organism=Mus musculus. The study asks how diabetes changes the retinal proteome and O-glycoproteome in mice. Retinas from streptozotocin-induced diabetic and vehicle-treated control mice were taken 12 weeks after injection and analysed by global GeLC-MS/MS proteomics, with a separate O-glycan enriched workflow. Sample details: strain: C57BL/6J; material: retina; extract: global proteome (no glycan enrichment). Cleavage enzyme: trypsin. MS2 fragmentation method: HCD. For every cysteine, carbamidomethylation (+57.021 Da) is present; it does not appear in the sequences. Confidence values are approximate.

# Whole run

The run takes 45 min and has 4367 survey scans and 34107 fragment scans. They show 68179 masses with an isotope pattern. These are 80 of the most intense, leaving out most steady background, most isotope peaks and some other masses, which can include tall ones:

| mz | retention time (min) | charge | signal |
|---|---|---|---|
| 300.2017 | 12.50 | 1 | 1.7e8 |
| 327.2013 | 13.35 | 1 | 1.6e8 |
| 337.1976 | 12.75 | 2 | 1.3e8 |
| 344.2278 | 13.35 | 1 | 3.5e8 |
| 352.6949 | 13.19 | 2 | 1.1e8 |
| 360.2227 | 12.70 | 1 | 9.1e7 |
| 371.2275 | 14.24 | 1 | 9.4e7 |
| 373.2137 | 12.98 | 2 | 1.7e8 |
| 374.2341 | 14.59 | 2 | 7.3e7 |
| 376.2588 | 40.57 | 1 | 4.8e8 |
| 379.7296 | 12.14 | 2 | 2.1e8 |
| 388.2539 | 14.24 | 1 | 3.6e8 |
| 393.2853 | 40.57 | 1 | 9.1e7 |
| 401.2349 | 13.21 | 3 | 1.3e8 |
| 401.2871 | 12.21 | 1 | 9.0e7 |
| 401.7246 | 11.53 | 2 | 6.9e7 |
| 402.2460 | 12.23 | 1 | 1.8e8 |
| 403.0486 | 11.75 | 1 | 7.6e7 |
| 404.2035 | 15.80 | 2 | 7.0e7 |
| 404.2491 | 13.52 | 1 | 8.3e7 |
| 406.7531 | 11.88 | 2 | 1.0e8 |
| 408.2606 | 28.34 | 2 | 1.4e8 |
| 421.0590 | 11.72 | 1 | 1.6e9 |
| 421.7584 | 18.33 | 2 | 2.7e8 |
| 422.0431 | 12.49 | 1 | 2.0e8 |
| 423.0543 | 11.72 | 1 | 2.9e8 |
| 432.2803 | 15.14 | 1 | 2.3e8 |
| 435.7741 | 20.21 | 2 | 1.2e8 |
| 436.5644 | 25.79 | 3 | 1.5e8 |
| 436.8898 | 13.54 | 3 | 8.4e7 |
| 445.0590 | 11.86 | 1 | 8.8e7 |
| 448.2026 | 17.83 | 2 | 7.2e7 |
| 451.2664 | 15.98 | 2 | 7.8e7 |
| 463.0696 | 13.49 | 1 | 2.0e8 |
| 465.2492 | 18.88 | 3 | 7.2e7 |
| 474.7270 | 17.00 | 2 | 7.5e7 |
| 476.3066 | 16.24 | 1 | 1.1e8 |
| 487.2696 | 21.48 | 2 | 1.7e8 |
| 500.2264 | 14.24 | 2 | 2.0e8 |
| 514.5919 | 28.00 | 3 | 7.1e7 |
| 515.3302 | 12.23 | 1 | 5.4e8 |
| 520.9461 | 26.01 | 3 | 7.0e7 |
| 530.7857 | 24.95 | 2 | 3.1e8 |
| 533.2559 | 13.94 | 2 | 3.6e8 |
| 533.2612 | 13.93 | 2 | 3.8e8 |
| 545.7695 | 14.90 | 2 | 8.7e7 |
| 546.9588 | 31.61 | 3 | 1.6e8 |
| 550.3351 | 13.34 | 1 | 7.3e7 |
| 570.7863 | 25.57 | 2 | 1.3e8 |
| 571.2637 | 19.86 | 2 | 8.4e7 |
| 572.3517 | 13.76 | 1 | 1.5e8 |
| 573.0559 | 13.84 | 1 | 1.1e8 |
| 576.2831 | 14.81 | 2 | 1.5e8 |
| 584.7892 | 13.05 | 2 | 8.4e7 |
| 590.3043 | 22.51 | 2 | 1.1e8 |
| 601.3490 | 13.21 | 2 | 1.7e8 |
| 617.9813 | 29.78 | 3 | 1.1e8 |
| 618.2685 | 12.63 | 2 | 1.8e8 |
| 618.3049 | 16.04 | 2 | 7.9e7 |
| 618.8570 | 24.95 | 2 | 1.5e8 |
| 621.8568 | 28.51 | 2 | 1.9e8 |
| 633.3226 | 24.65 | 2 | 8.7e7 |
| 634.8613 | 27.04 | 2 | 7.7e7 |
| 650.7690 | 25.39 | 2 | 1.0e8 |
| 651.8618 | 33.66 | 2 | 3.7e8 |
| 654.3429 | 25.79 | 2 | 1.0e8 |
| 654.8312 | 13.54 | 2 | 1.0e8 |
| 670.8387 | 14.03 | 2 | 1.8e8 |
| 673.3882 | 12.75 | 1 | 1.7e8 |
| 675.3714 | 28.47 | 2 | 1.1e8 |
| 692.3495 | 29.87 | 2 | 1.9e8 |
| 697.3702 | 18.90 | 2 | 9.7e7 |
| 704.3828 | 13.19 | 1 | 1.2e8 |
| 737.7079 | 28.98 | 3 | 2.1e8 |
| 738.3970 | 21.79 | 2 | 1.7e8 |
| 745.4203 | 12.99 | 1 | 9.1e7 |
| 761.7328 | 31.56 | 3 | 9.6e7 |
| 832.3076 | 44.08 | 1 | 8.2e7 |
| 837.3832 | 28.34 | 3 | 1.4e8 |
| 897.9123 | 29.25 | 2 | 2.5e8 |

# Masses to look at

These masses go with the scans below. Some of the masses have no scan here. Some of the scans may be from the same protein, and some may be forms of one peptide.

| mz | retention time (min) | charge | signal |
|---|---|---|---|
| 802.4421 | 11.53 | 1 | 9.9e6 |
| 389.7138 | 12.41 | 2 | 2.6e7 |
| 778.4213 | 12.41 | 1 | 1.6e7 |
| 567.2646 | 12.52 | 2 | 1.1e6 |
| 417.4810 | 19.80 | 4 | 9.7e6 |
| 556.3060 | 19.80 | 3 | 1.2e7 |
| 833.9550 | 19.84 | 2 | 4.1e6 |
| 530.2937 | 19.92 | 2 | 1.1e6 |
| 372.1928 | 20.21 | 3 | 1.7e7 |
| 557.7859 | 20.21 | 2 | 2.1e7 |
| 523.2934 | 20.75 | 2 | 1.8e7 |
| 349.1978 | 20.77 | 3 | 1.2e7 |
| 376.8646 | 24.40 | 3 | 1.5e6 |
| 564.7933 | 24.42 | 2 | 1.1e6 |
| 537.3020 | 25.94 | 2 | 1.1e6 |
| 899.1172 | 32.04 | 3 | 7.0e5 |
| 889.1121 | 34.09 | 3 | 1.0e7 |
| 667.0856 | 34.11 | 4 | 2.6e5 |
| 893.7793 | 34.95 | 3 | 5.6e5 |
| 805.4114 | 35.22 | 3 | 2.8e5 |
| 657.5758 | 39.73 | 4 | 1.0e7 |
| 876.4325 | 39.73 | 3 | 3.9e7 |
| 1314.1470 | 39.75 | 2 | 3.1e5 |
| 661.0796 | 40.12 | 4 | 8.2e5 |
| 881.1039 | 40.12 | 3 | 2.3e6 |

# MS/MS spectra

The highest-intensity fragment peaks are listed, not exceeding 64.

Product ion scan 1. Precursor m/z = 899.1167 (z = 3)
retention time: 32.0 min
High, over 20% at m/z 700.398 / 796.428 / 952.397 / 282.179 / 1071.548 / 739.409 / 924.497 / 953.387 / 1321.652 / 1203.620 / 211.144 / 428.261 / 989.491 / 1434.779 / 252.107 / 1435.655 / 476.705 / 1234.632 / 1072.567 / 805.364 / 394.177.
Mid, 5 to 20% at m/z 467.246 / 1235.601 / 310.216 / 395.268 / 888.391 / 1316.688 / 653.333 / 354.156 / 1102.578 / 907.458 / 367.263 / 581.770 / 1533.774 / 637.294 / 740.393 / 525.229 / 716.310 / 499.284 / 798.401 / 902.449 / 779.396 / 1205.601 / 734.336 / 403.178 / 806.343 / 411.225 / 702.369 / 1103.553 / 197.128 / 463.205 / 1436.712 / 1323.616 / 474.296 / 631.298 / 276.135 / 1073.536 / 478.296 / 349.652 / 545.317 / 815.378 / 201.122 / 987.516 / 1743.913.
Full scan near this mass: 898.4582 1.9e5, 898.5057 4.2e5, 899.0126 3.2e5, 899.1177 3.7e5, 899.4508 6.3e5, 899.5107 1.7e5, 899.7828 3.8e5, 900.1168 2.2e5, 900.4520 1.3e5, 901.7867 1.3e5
What each peak is: y4 = 428.26, y7 +PE[+14.0157]A = 739.41, y8 +G = 796.43, y9 +Q = 924.50, y10 +F = 1071.55, y11 +Y = 1234.63, y12 +S = 1321.65, y16 = 1743.91, b2 +HN = 252.11, b5 +PGG = 463.21, b8 +PSS = 734.34, b9 +A = 805.36, b9^2 = 403.18, b10 +M[+15.9949] = 952.40, b10^2 = 476.71, b11^2 +P = 525.23, b12^2 +L = 581.77, b13^2 +V = 631.30, y8-17 = 779.40, y9-17 = 907.46, b8-18 = 716.31, b9-18^2 = 394.18, b10-64 = 888.39, internal-PV = 197.13, internal-LS = 201.12, internal-PL = 211.14, internal-FQ = 276.14
Match: HNPGGPSSAM[+15.9949]PLVLSYFQGPE[+14.0157]AGPVR (very likely)

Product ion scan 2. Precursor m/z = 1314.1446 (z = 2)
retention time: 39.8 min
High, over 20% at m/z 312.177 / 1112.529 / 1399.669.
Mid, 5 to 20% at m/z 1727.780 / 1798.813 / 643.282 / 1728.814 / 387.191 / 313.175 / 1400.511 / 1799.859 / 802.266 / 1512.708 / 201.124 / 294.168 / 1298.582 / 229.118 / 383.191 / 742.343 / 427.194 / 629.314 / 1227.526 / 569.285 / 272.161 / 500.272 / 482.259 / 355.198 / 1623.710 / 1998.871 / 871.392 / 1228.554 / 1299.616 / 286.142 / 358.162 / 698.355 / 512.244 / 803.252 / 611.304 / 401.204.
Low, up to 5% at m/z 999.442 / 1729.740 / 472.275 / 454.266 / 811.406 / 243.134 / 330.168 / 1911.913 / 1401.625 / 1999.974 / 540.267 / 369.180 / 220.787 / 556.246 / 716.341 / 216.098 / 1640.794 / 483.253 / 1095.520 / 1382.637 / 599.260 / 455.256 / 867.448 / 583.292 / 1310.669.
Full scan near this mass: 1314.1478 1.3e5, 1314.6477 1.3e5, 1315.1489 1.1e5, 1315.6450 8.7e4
What each peak is: y2 +HR = 312.18, y4 +ED = 556.25, y5 +S = 643.28, y6 +V = 742.34, y7 +E = 871.39, y8 +Q = 999.44, y9 +L = 1112.53, y11 +AD = 1298.58, y12 +T = 1399.67, y13 +L = 1512.71, y14 +Q = 1640.79, y17 +LAS = 1911.91, b3 +TAV = 272.16, b4 +D = 387.19, b5 +L = 500.27, b6 +E = 629.31, b7 +S = 716.34, y2-18 = 294.17, y9-17 = 1095.52, y12-17 = 1382.64, b4-18 = 369.18, b5-18 = 482.26, b6-18 = 611.30, b8-18 = 811.41, a5 = 472.28, internal-SL = 201.12, internal-SQ = 216.10, internal-DL = 229.12, internal-LE = 243.13, internal-LES = 330.17, internal-DLE = 358.16, internal-ESLA = 401.20
Match: TAVDLESLASQLTADLQEVSEDHR (near certain)

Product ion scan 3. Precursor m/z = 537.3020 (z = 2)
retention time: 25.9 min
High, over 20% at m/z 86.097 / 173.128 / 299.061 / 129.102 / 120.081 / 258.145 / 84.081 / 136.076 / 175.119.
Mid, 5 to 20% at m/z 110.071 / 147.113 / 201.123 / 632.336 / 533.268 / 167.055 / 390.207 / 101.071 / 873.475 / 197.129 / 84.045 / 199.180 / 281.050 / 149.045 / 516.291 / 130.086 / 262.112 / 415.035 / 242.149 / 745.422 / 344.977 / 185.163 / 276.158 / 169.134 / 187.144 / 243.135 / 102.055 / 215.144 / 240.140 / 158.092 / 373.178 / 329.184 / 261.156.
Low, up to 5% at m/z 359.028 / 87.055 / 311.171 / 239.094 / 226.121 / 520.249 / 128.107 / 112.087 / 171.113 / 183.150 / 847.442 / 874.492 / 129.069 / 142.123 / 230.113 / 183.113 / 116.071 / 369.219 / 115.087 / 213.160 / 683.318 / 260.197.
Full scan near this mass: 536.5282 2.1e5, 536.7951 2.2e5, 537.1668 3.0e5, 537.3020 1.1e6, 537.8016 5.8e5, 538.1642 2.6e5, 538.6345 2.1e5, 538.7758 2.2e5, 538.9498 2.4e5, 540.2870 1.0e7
What each peak is: y1 +R = 175.12, y4 +GTG = 390.21, y5 +E[+14.0157] = 533.27, y6 +V = 632.34, y7 +L = 745.42, y9 +GA = 873.48, b2 +SL = 201.12, b3 +G = 258.15, b4 +A = 329.18, y1-17 = 158.09, b2-18 = 183.11, b4-18 = 311.17, a2 = 173.13, internal-LG = 171.11, internal-LV-28 = 185.16, internal-LV = 213.16, internal-LGA = 242.15, internal-VE[+14.0157] = 243.14, imm(L/I) = 86.10, imm(R-17) = 112.09
Match: SLGALVE[+14.0157]GTGR (very likely)

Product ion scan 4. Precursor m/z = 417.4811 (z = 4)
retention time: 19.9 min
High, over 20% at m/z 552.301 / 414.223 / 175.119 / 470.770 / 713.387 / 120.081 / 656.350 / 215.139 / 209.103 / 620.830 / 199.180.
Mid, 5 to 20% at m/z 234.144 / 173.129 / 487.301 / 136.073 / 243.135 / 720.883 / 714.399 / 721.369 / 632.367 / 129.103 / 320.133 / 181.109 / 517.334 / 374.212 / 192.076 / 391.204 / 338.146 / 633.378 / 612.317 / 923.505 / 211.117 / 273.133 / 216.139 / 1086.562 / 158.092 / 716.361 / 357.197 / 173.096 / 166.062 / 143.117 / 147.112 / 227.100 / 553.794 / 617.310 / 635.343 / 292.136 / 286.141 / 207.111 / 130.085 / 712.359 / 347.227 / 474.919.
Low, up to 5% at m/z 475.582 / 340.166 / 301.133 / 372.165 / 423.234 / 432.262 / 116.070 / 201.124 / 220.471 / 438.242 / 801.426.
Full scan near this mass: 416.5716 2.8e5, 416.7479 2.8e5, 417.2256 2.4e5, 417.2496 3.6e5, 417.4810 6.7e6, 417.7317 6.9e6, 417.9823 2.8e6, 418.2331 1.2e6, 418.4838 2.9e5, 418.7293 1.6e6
What each peak is: y1 +R = 175.12, y3 +AQ = 374.21, y4 +I = 487.30, y6 +PE = 713.39, y6^2 = 357.20, y8^2 +AR = 470.77, y9^2 +Y = 552.30, y10^2 +H = 620.83, y10^3 = 414.22, y11^2 +A = 656.35, y1-17 = 158.09, y8-17 = 923.51, y9-17 = 1086.56, y10-17^2 = 612.32, y12-17^2 = 712.36, a2 = 199.18, internal-AH-28 = 181.11, internal-AH = 209.10, internal-LE-28 = 215.14, internal-LE = 243.14, internal-EAH-18 = 320.13, internal-EAH = 338.15, internal-AHY = 372.17, imm(Y) = 136.07
Match: LLEAHYARPEIAQR (near certain)

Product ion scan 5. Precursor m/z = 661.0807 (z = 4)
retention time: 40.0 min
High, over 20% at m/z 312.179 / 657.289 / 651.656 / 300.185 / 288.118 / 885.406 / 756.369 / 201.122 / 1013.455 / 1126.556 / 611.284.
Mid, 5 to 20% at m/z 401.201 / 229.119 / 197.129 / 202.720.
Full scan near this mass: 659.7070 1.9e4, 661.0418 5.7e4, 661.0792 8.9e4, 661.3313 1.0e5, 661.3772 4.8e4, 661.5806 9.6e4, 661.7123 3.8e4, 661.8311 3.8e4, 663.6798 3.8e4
What each peak is: y2 +HR = 312.18, y5 +SE[+14.0157]D = 657.29, y6 +V = 756.37, y7 +E = 885.41, y8 +Q = 1013.46, y9 +L = 1126.56, internal-SL = 201.12, internal-DL = 229.12, internal-TAD = 288.12, internal-ESLA = 401.20
Match: TAVDLESLASQLTADLQEVSE[+14.0157]DHR (long shot)

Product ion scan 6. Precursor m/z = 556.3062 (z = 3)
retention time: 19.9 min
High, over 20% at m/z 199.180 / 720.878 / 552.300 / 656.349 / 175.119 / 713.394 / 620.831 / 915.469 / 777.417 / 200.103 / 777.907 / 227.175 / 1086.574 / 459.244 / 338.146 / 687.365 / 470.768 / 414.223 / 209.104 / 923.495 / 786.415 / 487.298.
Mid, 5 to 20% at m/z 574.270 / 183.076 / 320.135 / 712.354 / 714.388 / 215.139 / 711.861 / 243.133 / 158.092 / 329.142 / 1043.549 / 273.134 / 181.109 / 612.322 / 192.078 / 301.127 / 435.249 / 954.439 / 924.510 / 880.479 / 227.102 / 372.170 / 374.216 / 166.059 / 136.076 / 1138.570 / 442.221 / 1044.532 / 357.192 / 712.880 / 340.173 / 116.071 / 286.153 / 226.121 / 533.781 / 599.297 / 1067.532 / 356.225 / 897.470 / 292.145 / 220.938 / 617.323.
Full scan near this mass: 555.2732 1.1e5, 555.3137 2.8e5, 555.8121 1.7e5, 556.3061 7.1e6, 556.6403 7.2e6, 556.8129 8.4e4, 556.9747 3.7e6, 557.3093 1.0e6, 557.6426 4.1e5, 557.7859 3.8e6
Same neutral mass as scan 4, in a different charge state and at about the same time. Recurring here: that scan's y1, y3, y4, y6, y8^2, y9^2, y10^2 and y11^2.
What each peak is: y1 +R = 175.12, y3 +AQ = 374.22, y4 +I = 487.30, y6 +PE = 713.39, y7^2 +R = 435.25, y8^2 +A = 470.77, y9^2 +Y = 552.30, y10^2 +H = 620.83, y11^2 +A = 656.35, y12^2 +E = 720.88, y13^2 +L = 777.42, b2 +LL = 227.18, y1-17 = 158.09, y2-17 = 286.15, y3-17 = 357.19, y8-17 = 923.50, y9-17 = 1086.57, y10-17^2 = 612.32, y12-18^2 = 711.86, y12-17^2 = 712.35, a2 = 199.18, internal-AH-28 = 181.11, internal-AQ = 200.10, internal-AH = 209.10, internal-LE-28 = 215.14, internal-PE = 227.10, internal-LE = 243.13, internal-EAH-18 = 320.14, internal-EAH = 338.15, imm(Y) = 136.08
Match: LLEAHYARPEIAQR (near certain)

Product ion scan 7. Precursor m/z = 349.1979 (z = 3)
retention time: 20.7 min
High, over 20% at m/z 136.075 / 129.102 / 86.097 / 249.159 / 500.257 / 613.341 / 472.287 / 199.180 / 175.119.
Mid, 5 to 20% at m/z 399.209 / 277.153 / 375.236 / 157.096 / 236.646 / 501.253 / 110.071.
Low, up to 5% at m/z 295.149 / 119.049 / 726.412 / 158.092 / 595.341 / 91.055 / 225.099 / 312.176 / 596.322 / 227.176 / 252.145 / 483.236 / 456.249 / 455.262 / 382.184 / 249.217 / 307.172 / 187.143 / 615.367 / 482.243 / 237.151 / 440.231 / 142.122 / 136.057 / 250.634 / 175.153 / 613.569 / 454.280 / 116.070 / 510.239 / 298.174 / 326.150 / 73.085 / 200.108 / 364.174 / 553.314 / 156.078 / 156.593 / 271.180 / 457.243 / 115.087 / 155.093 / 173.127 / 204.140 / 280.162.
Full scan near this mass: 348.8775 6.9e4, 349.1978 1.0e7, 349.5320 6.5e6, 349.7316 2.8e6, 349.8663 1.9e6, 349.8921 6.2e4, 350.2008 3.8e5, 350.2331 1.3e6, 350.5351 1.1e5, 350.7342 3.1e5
What each peak is: y1 +R = 175.12, y2 +H = 312.18, y2^2 = 156.59, y3 +S = 399.21, y3^2 = 200.11, y4 +T = 500.26, y4^2 = 250.63, y5 +L = 613.34, y5^2 = 307.17, b2 +GV = 157.10, y1-17 = 158.09, y2-17 = 295.15, y3-17 = 382.18, y4-18 = 482.24, y4-17 = 483.24, y5-17 = 596.32, a2 = 129.10, internal-LL-28 = 199.18, internal-SH = 225.10, internal-LL = 227.18, internal-YL-28 = 249.16, internal-YL = 277.15, imm(L/I) = 86.10, imm(H) = 110.07, imm(Y) = 136.08
Match: GVYLLTSHR (near certain)

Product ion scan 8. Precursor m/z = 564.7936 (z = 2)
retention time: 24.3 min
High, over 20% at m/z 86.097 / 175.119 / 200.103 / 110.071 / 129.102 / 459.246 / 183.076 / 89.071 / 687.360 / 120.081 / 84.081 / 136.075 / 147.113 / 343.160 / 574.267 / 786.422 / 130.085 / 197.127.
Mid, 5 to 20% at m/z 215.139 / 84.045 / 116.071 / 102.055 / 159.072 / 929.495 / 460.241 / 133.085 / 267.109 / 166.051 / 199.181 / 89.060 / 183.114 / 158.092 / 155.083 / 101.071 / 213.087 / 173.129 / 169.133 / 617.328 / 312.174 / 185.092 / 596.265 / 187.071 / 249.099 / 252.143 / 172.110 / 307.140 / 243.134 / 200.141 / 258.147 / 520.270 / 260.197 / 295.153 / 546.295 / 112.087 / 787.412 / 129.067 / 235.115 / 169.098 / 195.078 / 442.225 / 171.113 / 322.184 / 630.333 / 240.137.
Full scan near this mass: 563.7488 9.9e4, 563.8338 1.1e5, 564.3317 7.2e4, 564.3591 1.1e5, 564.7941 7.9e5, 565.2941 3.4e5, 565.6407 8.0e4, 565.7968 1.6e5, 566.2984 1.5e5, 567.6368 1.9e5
What each peak is: y1 +R = 175.12, y2 +H = 312.17, y3 +F = 459.25, y4 +D = 574.27, y5 +L = 687.36, y6 +V = 786.42, y7 +E[+14.0157] = 929.50, b2 +AQ = 200.10, b3 +E[+14.0157] = 343.16, b4 +V = 442.23, y1-17 = 158.09, y2-17 = 295.15, y8-18^2 = 520.27, b2-17 = 183.08, a2 = 172.11, internal-E[+14.0157]V-28 = 215.14, internal-E[+14.0157]V = 243.13, imm(Q-17) = 84.05, imm(L/I) = 86.10, imm(Q) = 101.07, imm(H) = 110.07, imm(R-17) = 112.09, imm(F) = 120.08
Match: AQE[+14.0157]VLDFHR (very likely)

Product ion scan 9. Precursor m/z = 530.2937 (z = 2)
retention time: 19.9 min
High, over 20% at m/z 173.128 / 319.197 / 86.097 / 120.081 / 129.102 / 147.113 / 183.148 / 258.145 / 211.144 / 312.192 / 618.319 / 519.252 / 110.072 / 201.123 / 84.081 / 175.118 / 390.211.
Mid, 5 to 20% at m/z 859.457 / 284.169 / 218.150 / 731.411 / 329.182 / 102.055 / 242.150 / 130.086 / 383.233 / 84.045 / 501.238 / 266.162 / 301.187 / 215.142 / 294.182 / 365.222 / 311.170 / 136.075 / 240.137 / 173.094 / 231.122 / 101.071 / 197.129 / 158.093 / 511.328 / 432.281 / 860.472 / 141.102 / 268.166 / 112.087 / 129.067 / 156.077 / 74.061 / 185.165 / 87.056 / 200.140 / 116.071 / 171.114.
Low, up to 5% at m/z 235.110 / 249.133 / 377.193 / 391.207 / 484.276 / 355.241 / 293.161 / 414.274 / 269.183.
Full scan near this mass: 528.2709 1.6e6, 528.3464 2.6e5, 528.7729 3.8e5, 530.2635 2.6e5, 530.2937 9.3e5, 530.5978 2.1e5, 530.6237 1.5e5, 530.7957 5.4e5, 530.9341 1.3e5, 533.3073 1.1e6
Compared with scan 3, this peptide measures about 14.02 Da lighter. Recurring here: that scan's b2, b3, b4, y1 and y4. Shifted by that mass: that scan's y5 to 519.25, y6 to 618.32, y7 to 731.41, y9 to 859.46.
What each peak is: y1 +R = 175.12, y4 +GTG = 390.21, y5 +E = 519.25, y6 +V = 618.32, y7 +L = 731.41, y9 +GA = 859.46, b2 +SL = 201.12, b3 +G = 258.15, b4 +A = 329.18, y1-17 = 158.09, y5-18 = 501.24, b3-18 = 240.14, b4-18 = 311.17, a2 = 173.13, a4 = 301.19, internal-LGA = 242.15, imm(T) = 74.06, imm(E-18) = 84.05, imm(L/I) = 86.10, imm(E) = 102.06, imm(R-17) = 112.09
Match: SLGALVEGTGR (near certain)

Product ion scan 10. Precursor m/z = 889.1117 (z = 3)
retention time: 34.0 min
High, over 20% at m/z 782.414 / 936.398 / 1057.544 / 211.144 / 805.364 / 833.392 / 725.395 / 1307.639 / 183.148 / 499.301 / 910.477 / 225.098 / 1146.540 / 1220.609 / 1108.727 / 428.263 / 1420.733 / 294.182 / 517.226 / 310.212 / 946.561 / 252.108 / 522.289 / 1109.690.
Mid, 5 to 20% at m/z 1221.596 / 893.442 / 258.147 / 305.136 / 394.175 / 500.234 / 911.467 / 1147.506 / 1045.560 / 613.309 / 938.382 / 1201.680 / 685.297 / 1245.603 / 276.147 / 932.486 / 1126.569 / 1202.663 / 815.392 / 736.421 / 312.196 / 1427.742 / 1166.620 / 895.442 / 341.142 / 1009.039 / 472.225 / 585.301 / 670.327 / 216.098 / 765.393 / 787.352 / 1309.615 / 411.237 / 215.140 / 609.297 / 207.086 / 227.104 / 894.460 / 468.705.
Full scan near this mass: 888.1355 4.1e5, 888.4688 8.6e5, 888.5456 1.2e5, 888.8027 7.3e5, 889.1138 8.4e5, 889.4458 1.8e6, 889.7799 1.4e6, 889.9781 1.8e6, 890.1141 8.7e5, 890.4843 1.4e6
Against scan 1, this peptide measures about 30.01 Da lighter. The peaks in common include that scan's b2, b9 and y4.
What each peak is: y4 = 428.26, y5 +A = 499.30, y7 +PE = 725.40, y8 +G = 782.41, y9 +Q = 910.48, y10 +F = 1057.54, y11 +Y = 1220.61, y12 +S = 1307.64, y13 +L = 1420.73, b2 +HN = 252.11, b9 = 805.36, b10 +M = 936.40, b10^2 = 468.71, b11^2 +P = 517.23, b12 +L = 1146.54, b13 +V = 1245.60, y4-17 = 411.24, y8-17 = 765.39, y9-17 = 893.44, b9-18 = 787.35, b9-18^2 = 394.18, internal-PL-28 = 183.15, internal-PL = 211.14, internal-PE = 227.10, internal-PLV = 310.21
Match: HNPGGPSSAMPLVLSYFQGPEAGPVR (near certain)

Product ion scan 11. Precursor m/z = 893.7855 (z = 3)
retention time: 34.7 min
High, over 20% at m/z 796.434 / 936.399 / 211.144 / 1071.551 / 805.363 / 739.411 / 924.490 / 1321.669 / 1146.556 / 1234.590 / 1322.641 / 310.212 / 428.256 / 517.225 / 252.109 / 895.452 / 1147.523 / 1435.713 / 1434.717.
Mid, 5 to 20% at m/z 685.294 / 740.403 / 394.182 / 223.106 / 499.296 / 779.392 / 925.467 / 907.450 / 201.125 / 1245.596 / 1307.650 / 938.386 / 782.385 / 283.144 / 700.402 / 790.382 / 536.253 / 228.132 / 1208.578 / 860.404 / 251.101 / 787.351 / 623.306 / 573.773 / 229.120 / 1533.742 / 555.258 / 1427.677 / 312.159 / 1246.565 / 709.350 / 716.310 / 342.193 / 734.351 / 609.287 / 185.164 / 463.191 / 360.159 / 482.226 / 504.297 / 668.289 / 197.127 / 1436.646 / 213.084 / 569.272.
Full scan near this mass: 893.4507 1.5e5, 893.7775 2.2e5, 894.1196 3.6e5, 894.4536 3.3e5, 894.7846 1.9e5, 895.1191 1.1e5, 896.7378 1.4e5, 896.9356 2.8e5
Against scan 10, this peptide measures about 14.02 Da heavier. Recurring here: that scan's b2, b9, b10, b11^2, b12, b13, y4 and y5. Shifted by that mass: scan 10's y7 to 739.41, y8 to 796.43, y9 to 924.49, y10 to 1071.55, y12 to 1321.67.
What each peak is: y4 = 428.26, y5 +A = 499.30, y7 +PE[+14.0157] = 739.41, y8 +G = 796.43, y9 +Q = 924.49, y10 +F = 1071.55, y12 +SY = 1321.67, y13 +L = 1434.72, b2 +HN = 252.11, b9 = 805.36, b10 +M = 936.40, b11^2 +P = 517.23, b12 +L = 1146.56, b12^2 = 573.77, b13 +V = 1245.60, b13^2 = 623.31, y8-17 = 779.39, y9-17 = 907.45, y13-17^2 = 709.35, b8-18 = 716.31, b9-18 = 787.35, b9-18^2 = 394.18, internal-PV = 197.13, internal-LS = 201.13, internal-PL = 211.14, internal-SY-28 = 223.11, internal-SY = 251.10, internal-PLV = 310.21, y13 13C = 1435.71
Match: HNPGGPSSAMPLVLSYFQGPE[+14.0157]AGPVR (very likely)

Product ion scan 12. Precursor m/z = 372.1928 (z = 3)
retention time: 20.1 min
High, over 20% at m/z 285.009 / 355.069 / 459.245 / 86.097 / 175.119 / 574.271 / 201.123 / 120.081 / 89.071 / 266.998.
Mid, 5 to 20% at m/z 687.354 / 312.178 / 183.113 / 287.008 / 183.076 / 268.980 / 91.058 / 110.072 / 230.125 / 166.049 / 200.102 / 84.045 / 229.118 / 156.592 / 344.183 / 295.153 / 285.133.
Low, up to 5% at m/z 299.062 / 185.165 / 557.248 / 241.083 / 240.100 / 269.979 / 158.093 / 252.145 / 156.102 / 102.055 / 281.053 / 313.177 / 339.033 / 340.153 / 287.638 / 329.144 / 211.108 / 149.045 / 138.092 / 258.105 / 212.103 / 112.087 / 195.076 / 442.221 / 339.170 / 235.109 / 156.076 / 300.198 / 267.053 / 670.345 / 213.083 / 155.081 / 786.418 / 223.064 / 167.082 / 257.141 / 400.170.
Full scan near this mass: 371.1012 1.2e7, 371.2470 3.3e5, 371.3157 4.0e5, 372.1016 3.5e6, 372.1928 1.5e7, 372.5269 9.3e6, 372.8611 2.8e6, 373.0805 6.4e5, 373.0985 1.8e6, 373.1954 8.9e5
Against scan 8, the neutral mass is about 14.02 Da lighter. Recurring here: scan 8's b2, y1, y2, y3, y4, y5 and y6. Moved by the same mass: that scan's b3 to 329.14.
What each peak is: y1 +R = 175.12, y2 +H = 312.18, y2^2 = 156.59, y3 +F = 459.25, y3^2 = 230.13, y4 +D = 574.27, y4^2 = 287.64, y5 +L = 687.35, y5^2 = 344.18, y6 +V = 786.42, b2 +AQ = 200.10, b3 +E = 329.14, y1-17 = 158.09, y2-17 = 295.15, y3-17 = 442.22, y4-17 = 557.25, b2-17 = 183.08, internal-EV-28 = 201.12, internal-EV-18 = 211.11, internal-EV = 229.12, internal-FH-28 = 257.14, internal-QE = 258.11, internal-FH = 285.13, imm(E-18) = 84.05, imm(L/I) = 86.10, imm(E) = 102.06, imm(H) = 110.07, imm(R-17) = 112.09, imm(F) = 120.08
Match: AQEVLDFHR (near certain)

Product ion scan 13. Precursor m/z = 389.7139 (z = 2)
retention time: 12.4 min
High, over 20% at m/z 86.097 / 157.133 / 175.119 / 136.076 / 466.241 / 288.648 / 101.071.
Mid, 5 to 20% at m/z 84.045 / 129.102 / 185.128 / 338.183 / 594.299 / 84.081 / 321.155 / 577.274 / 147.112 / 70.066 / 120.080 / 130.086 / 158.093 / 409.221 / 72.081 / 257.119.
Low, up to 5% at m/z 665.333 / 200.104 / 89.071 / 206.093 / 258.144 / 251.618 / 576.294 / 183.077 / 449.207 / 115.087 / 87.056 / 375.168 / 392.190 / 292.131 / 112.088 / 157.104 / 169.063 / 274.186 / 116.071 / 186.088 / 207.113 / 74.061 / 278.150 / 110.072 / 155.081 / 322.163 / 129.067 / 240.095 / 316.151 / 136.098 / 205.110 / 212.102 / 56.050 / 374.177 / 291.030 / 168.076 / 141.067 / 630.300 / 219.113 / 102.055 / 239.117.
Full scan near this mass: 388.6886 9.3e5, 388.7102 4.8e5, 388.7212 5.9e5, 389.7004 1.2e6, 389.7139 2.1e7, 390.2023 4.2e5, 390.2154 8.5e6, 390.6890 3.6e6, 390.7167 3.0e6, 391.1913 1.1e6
What each peak is: y1 +R = 175.12, y2 +Y = 338.18, y3 +A = 409.22, y4 +G = 466.24, y5 +Q = 594.30, y6 +A = 665.33, b2 +LA = 185.13, y1-17 = 158.09, y2-17 = 321.16, y3-17 = 392.19, y5-17 = 577.27, a2 = 157.13, internal-GA = 129.07, internal-QG = 186.09, internal-AQ = 200.10, internal-GAY = 292.13, imm(Q-17) = 84.05, imm(L/I) = 86.10, imm(Q) = 101.07, imm(R-17) = 112.09, imm(Y) = 136.08
Match: LAQGAYR (near certain)

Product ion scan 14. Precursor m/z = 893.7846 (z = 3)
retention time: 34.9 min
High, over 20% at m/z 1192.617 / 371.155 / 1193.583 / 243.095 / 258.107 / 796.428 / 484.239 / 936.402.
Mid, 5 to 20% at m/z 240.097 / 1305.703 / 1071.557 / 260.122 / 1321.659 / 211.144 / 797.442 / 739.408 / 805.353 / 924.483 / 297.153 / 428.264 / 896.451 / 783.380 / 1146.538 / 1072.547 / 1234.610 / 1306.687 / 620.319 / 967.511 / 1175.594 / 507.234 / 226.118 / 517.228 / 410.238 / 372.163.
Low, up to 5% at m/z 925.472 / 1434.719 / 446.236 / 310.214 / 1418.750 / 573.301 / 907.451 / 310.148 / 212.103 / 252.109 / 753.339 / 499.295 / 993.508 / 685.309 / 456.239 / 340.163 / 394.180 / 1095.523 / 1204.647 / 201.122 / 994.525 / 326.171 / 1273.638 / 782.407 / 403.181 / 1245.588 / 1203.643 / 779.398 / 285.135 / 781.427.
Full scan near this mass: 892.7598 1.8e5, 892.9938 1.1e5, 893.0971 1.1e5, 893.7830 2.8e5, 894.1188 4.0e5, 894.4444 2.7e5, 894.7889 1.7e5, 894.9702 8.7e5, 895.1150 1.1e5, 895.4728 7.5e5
Same precursor as scan 11 and at about the same time. Shared peaks include scan 11's y4, y5, y7, y8, y9, y10, y12 and y13.
What each peak is: y4 = 428.26, y5 +A = 499.30, y7 +PE[+14.0157] = 739.41, y8 +G = 796.43, y9 +Q = 924.48, y10 +F = 1071.56, y11 +Y = 1234.61, y12 +S = 1321.66, y13 +L = 1434.72, b2 +HN = 252.11, b9 = 805.35, b9^2 = 403.18, b10 +M = 936.40, b11^2 +P = 517.23, b12 +L = 1146.54, b13 +V = 1245.59, y8-17 = 779.40, y9-17 = 907.45, b9-18^2 = 394.18, internal-PGG = 212.10, internal-AGP = 226.12, internal-PLV = 310.21
Match: HNPGGPSSAMPLVLSYFQGPE[+14.0157]AGPVR (very likely)

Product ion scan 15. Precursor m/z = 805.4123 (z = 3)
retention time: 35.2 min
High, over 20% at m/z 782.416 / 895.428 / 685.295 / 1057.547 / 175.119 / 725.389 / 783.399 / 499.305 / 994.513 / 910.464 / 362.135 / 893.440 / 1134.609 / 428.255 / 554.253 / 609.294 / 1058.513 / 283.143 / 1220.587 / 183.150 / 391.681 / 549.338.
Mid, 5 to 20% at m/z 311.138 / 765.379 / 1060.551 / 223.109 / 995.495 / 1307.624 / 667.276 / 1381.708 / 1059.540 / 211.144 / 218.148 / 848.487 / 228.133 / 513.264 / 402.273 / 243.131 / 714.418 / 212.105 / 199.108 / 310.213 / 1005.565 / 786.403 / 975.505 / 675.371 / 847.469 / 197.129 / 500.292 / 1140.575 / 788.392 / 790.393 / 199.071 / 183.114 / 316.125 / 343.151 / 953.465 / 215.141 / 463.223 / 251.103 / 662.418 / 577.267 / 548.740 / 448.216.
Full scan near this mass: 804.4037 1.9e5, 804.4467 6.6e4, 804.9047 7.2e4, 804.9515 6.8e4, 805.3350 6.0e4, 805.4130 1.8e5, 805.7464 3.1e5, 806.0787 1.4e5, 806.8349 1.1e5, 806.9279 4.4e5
Compared with scan 10, the neutral mass is about 251.10 Da lighter. Shared peaks include scan 10's y4, y5, y7, y8, y9, y10, y11 and y12. Moved by the same mass: that scan's b9 to 554.25 (b7 here), b10 to 685.30 (b8 here), b12 to 895.43 (b10 here), b13 to 994.51 (b11 here).
What each peak is: y1 +R = 175.12, y4 +GPV = 428.26, y5 +A = 499.31, y7 +PE = 725.39, y8 +G = 782.42, y9 +Q = 910.46, y10 +F = 1057.55, y11 +Y = 1220.59, y12 +S = 1307.62, b3 +PGG = 212.11, b7 = 554.25, b8 +M = 685.30, b10 +PL = 895.43, b11 +V = 994.51, y8-17 = 765.38, y9-17 = 893.44, b8-18 = 667.28, internal-PL-28 = 183.15, internal-PV = 197.13, internal-PL = 211.14, internal-SY-28 = 223.11, internal-SY = 251.10, internal-YF-28 = 283.14, internal-PLV = 310.21, internal-YF = 311.14
Match: PGGPSSAMPLVLSYFQGPEAGPVR (near certain)

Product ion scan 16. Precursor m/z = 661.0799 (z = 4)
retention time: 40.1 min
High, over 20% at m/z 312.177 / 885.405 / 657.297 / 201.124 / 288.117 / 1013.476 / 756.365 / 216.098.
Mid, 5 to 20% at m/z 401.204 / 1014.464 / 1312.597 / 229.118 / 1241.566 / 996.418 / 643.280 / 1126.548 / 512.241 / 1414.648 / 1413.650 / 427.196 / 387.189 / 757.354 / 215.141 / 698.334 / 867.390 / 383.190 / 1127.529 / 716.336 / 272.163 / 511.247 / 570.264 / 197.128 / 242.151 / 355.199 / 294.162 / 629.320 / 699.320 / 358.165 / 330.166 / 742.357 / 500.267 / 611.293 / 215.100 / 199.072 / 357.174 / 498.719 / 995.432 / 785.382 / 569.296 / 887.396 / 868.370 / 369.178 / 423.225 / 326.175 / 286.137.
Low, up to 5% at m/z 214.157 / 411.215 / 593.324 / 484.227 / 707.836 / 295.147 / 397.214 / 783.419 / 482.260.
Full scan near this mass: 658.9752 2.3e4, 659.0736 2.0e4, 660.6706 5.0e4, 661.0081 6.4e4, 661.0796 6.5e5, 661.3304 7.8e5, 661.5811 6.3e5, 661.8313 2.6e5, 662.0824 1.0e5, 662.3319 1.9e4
Against scan 2, the neutral mass is about 14.02 Da heavier. Recurring here: scan 2's b3, b4, b5, b6, b7 and y2. Shifted by that mass: scan 2's y4 to 570.26, y5 to 657.30, y6 to 756.37, y7 to 885.41, y8 to 1013.48.
What each peak is: y2 +HR = 312.18, y4 +E[+14.0157]D = 570.26, y5 +S = 657.30, y6 +V = 756.37, y7 +E = 885.41, y8 +Q = 1013.48, y9 +L = 1126.55, y10 +D = 1241.57, y11 +A = 1312.60, y12 +T = 1413.65, b3 +TAV = 272.16, b4 +D = 387.19, b5 +L = 500.27, b6 +E = 629.32, b7 +S = 716.34, y2-17 = 295.15, y7-18 = 867.39, y7-17 = 868.37, y8-17^2 = 498.72, b4-18 = 369.18, b5-18 = 482.26, b6-18 = 611.29, b7-18 = 698.33, internal-LT-18 = 197.13, internal-SL = 201.12, internal-QL-28 = 214.16, internal-LT = 215.14, internal-SQ = 216.10, internal-DL = 229.12, internal-QL = 242.15, internal-AVD = 286.14, internal-TAD = 288.12, internal-LES = 330.17, internal-DLQ = 357.17, internal-ESLA = 401.20, y12 13C = 1414.65
Match: TAVDLESLASQLTADLQEVSE[+14.0157]DHR (very likely)

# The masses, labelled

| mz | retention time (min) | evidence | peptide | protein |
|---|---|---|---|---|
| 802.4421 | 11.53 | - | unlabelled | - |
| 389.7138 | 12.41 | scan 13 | LAQGAYR | Rbp3 |
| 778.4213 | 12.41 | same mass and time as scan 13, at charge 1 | LAQGAYR | Rbp3 |
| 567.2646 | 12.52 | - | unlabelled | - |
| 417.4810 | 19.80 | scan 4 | LLEAHYARPEIAQR | Rbp3 |
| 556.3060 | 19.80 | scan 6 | LLEAHYARPEIAQR | Rbp3 |
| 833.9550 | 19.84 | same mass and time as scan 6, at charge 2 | LLEAHYARPEIAQR | Rbp3 |
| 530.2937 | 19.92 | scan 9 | SLGALVEGTGR | Rbp3 |
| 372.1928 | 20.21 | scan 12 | AQEVLDFHR | Rbp3 |
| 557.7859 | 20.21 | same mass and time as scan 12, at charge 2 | AQEVLDFHR | Rbp3 |
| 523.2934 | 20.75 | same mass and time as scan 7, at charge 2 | GVYLLTSHR | Rbp3 |
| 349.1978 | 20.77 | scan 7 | GVYLLTSHR | Rbp3 |
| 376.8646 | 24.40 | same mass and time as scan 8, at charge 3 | AQE[+14.0157]VLDFHR | Rbp3 |
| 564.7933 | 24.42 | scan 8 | AQE[+14.0157]VLDFHR | Rbp3 |
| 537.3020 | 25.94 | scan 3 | SLGALVE[+14.0157]GTGR | Rbp3 |
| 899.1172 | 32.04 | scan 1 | HNPGGPSSAM[+15.9949]PLVLSYFQGPE[+14.0157]AGPVR | Rbp3 |
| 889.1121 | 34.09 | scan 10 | HNPGGPSSAMPLVLSYFQGPEAGPVR | Rbp3 |
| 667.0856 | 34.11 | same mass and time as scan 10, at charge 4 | HNPGGPSSAMPLVLSYFQGPEAGPVR | Rbp3 |
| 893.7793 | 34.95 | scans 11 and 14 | HNPGGPSSAMPLVLSYFQGPE[+14.0157]AGPVR | Rbp3 |
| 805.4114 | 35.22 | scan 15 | PGGPSSAMPLVLSYFQGPEAGPVR | Rbp3 |
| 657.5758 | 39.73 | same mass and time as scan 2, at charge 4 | TAVDLESLASQLTADLQEVSEDHR | Rbp3 |
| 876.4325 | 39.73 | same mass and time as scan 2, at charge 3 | TAVDLESLASQLTADLQEVSEDHR | Rbp3 |
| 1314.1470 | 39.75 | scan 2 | TAVDLESLASQLTADLQEVSEDHR | Rbp3 |
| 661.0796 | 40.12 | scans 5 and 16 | TAVDLESLASQLTADLQEVSE[+14.0157]DHR | Rbp3 |
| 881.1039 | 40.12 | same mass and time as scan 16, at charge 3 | TAVDLESLASQLTADLQEVSE[+14.0157]DHR | Rbp3 |

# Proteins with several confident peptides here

- Scans 1, 2, 3, 4, 6, 7, 8, 9, 10, 11, 12, 13, 14, 15 and 16: 8 peptides of Retinol-binding protein 3 (Rbp3, P49194). These scans cover residues 478-503, 534-542, 624-657 and 666-696 of its 1234 residues. Scan 5 may belong here too.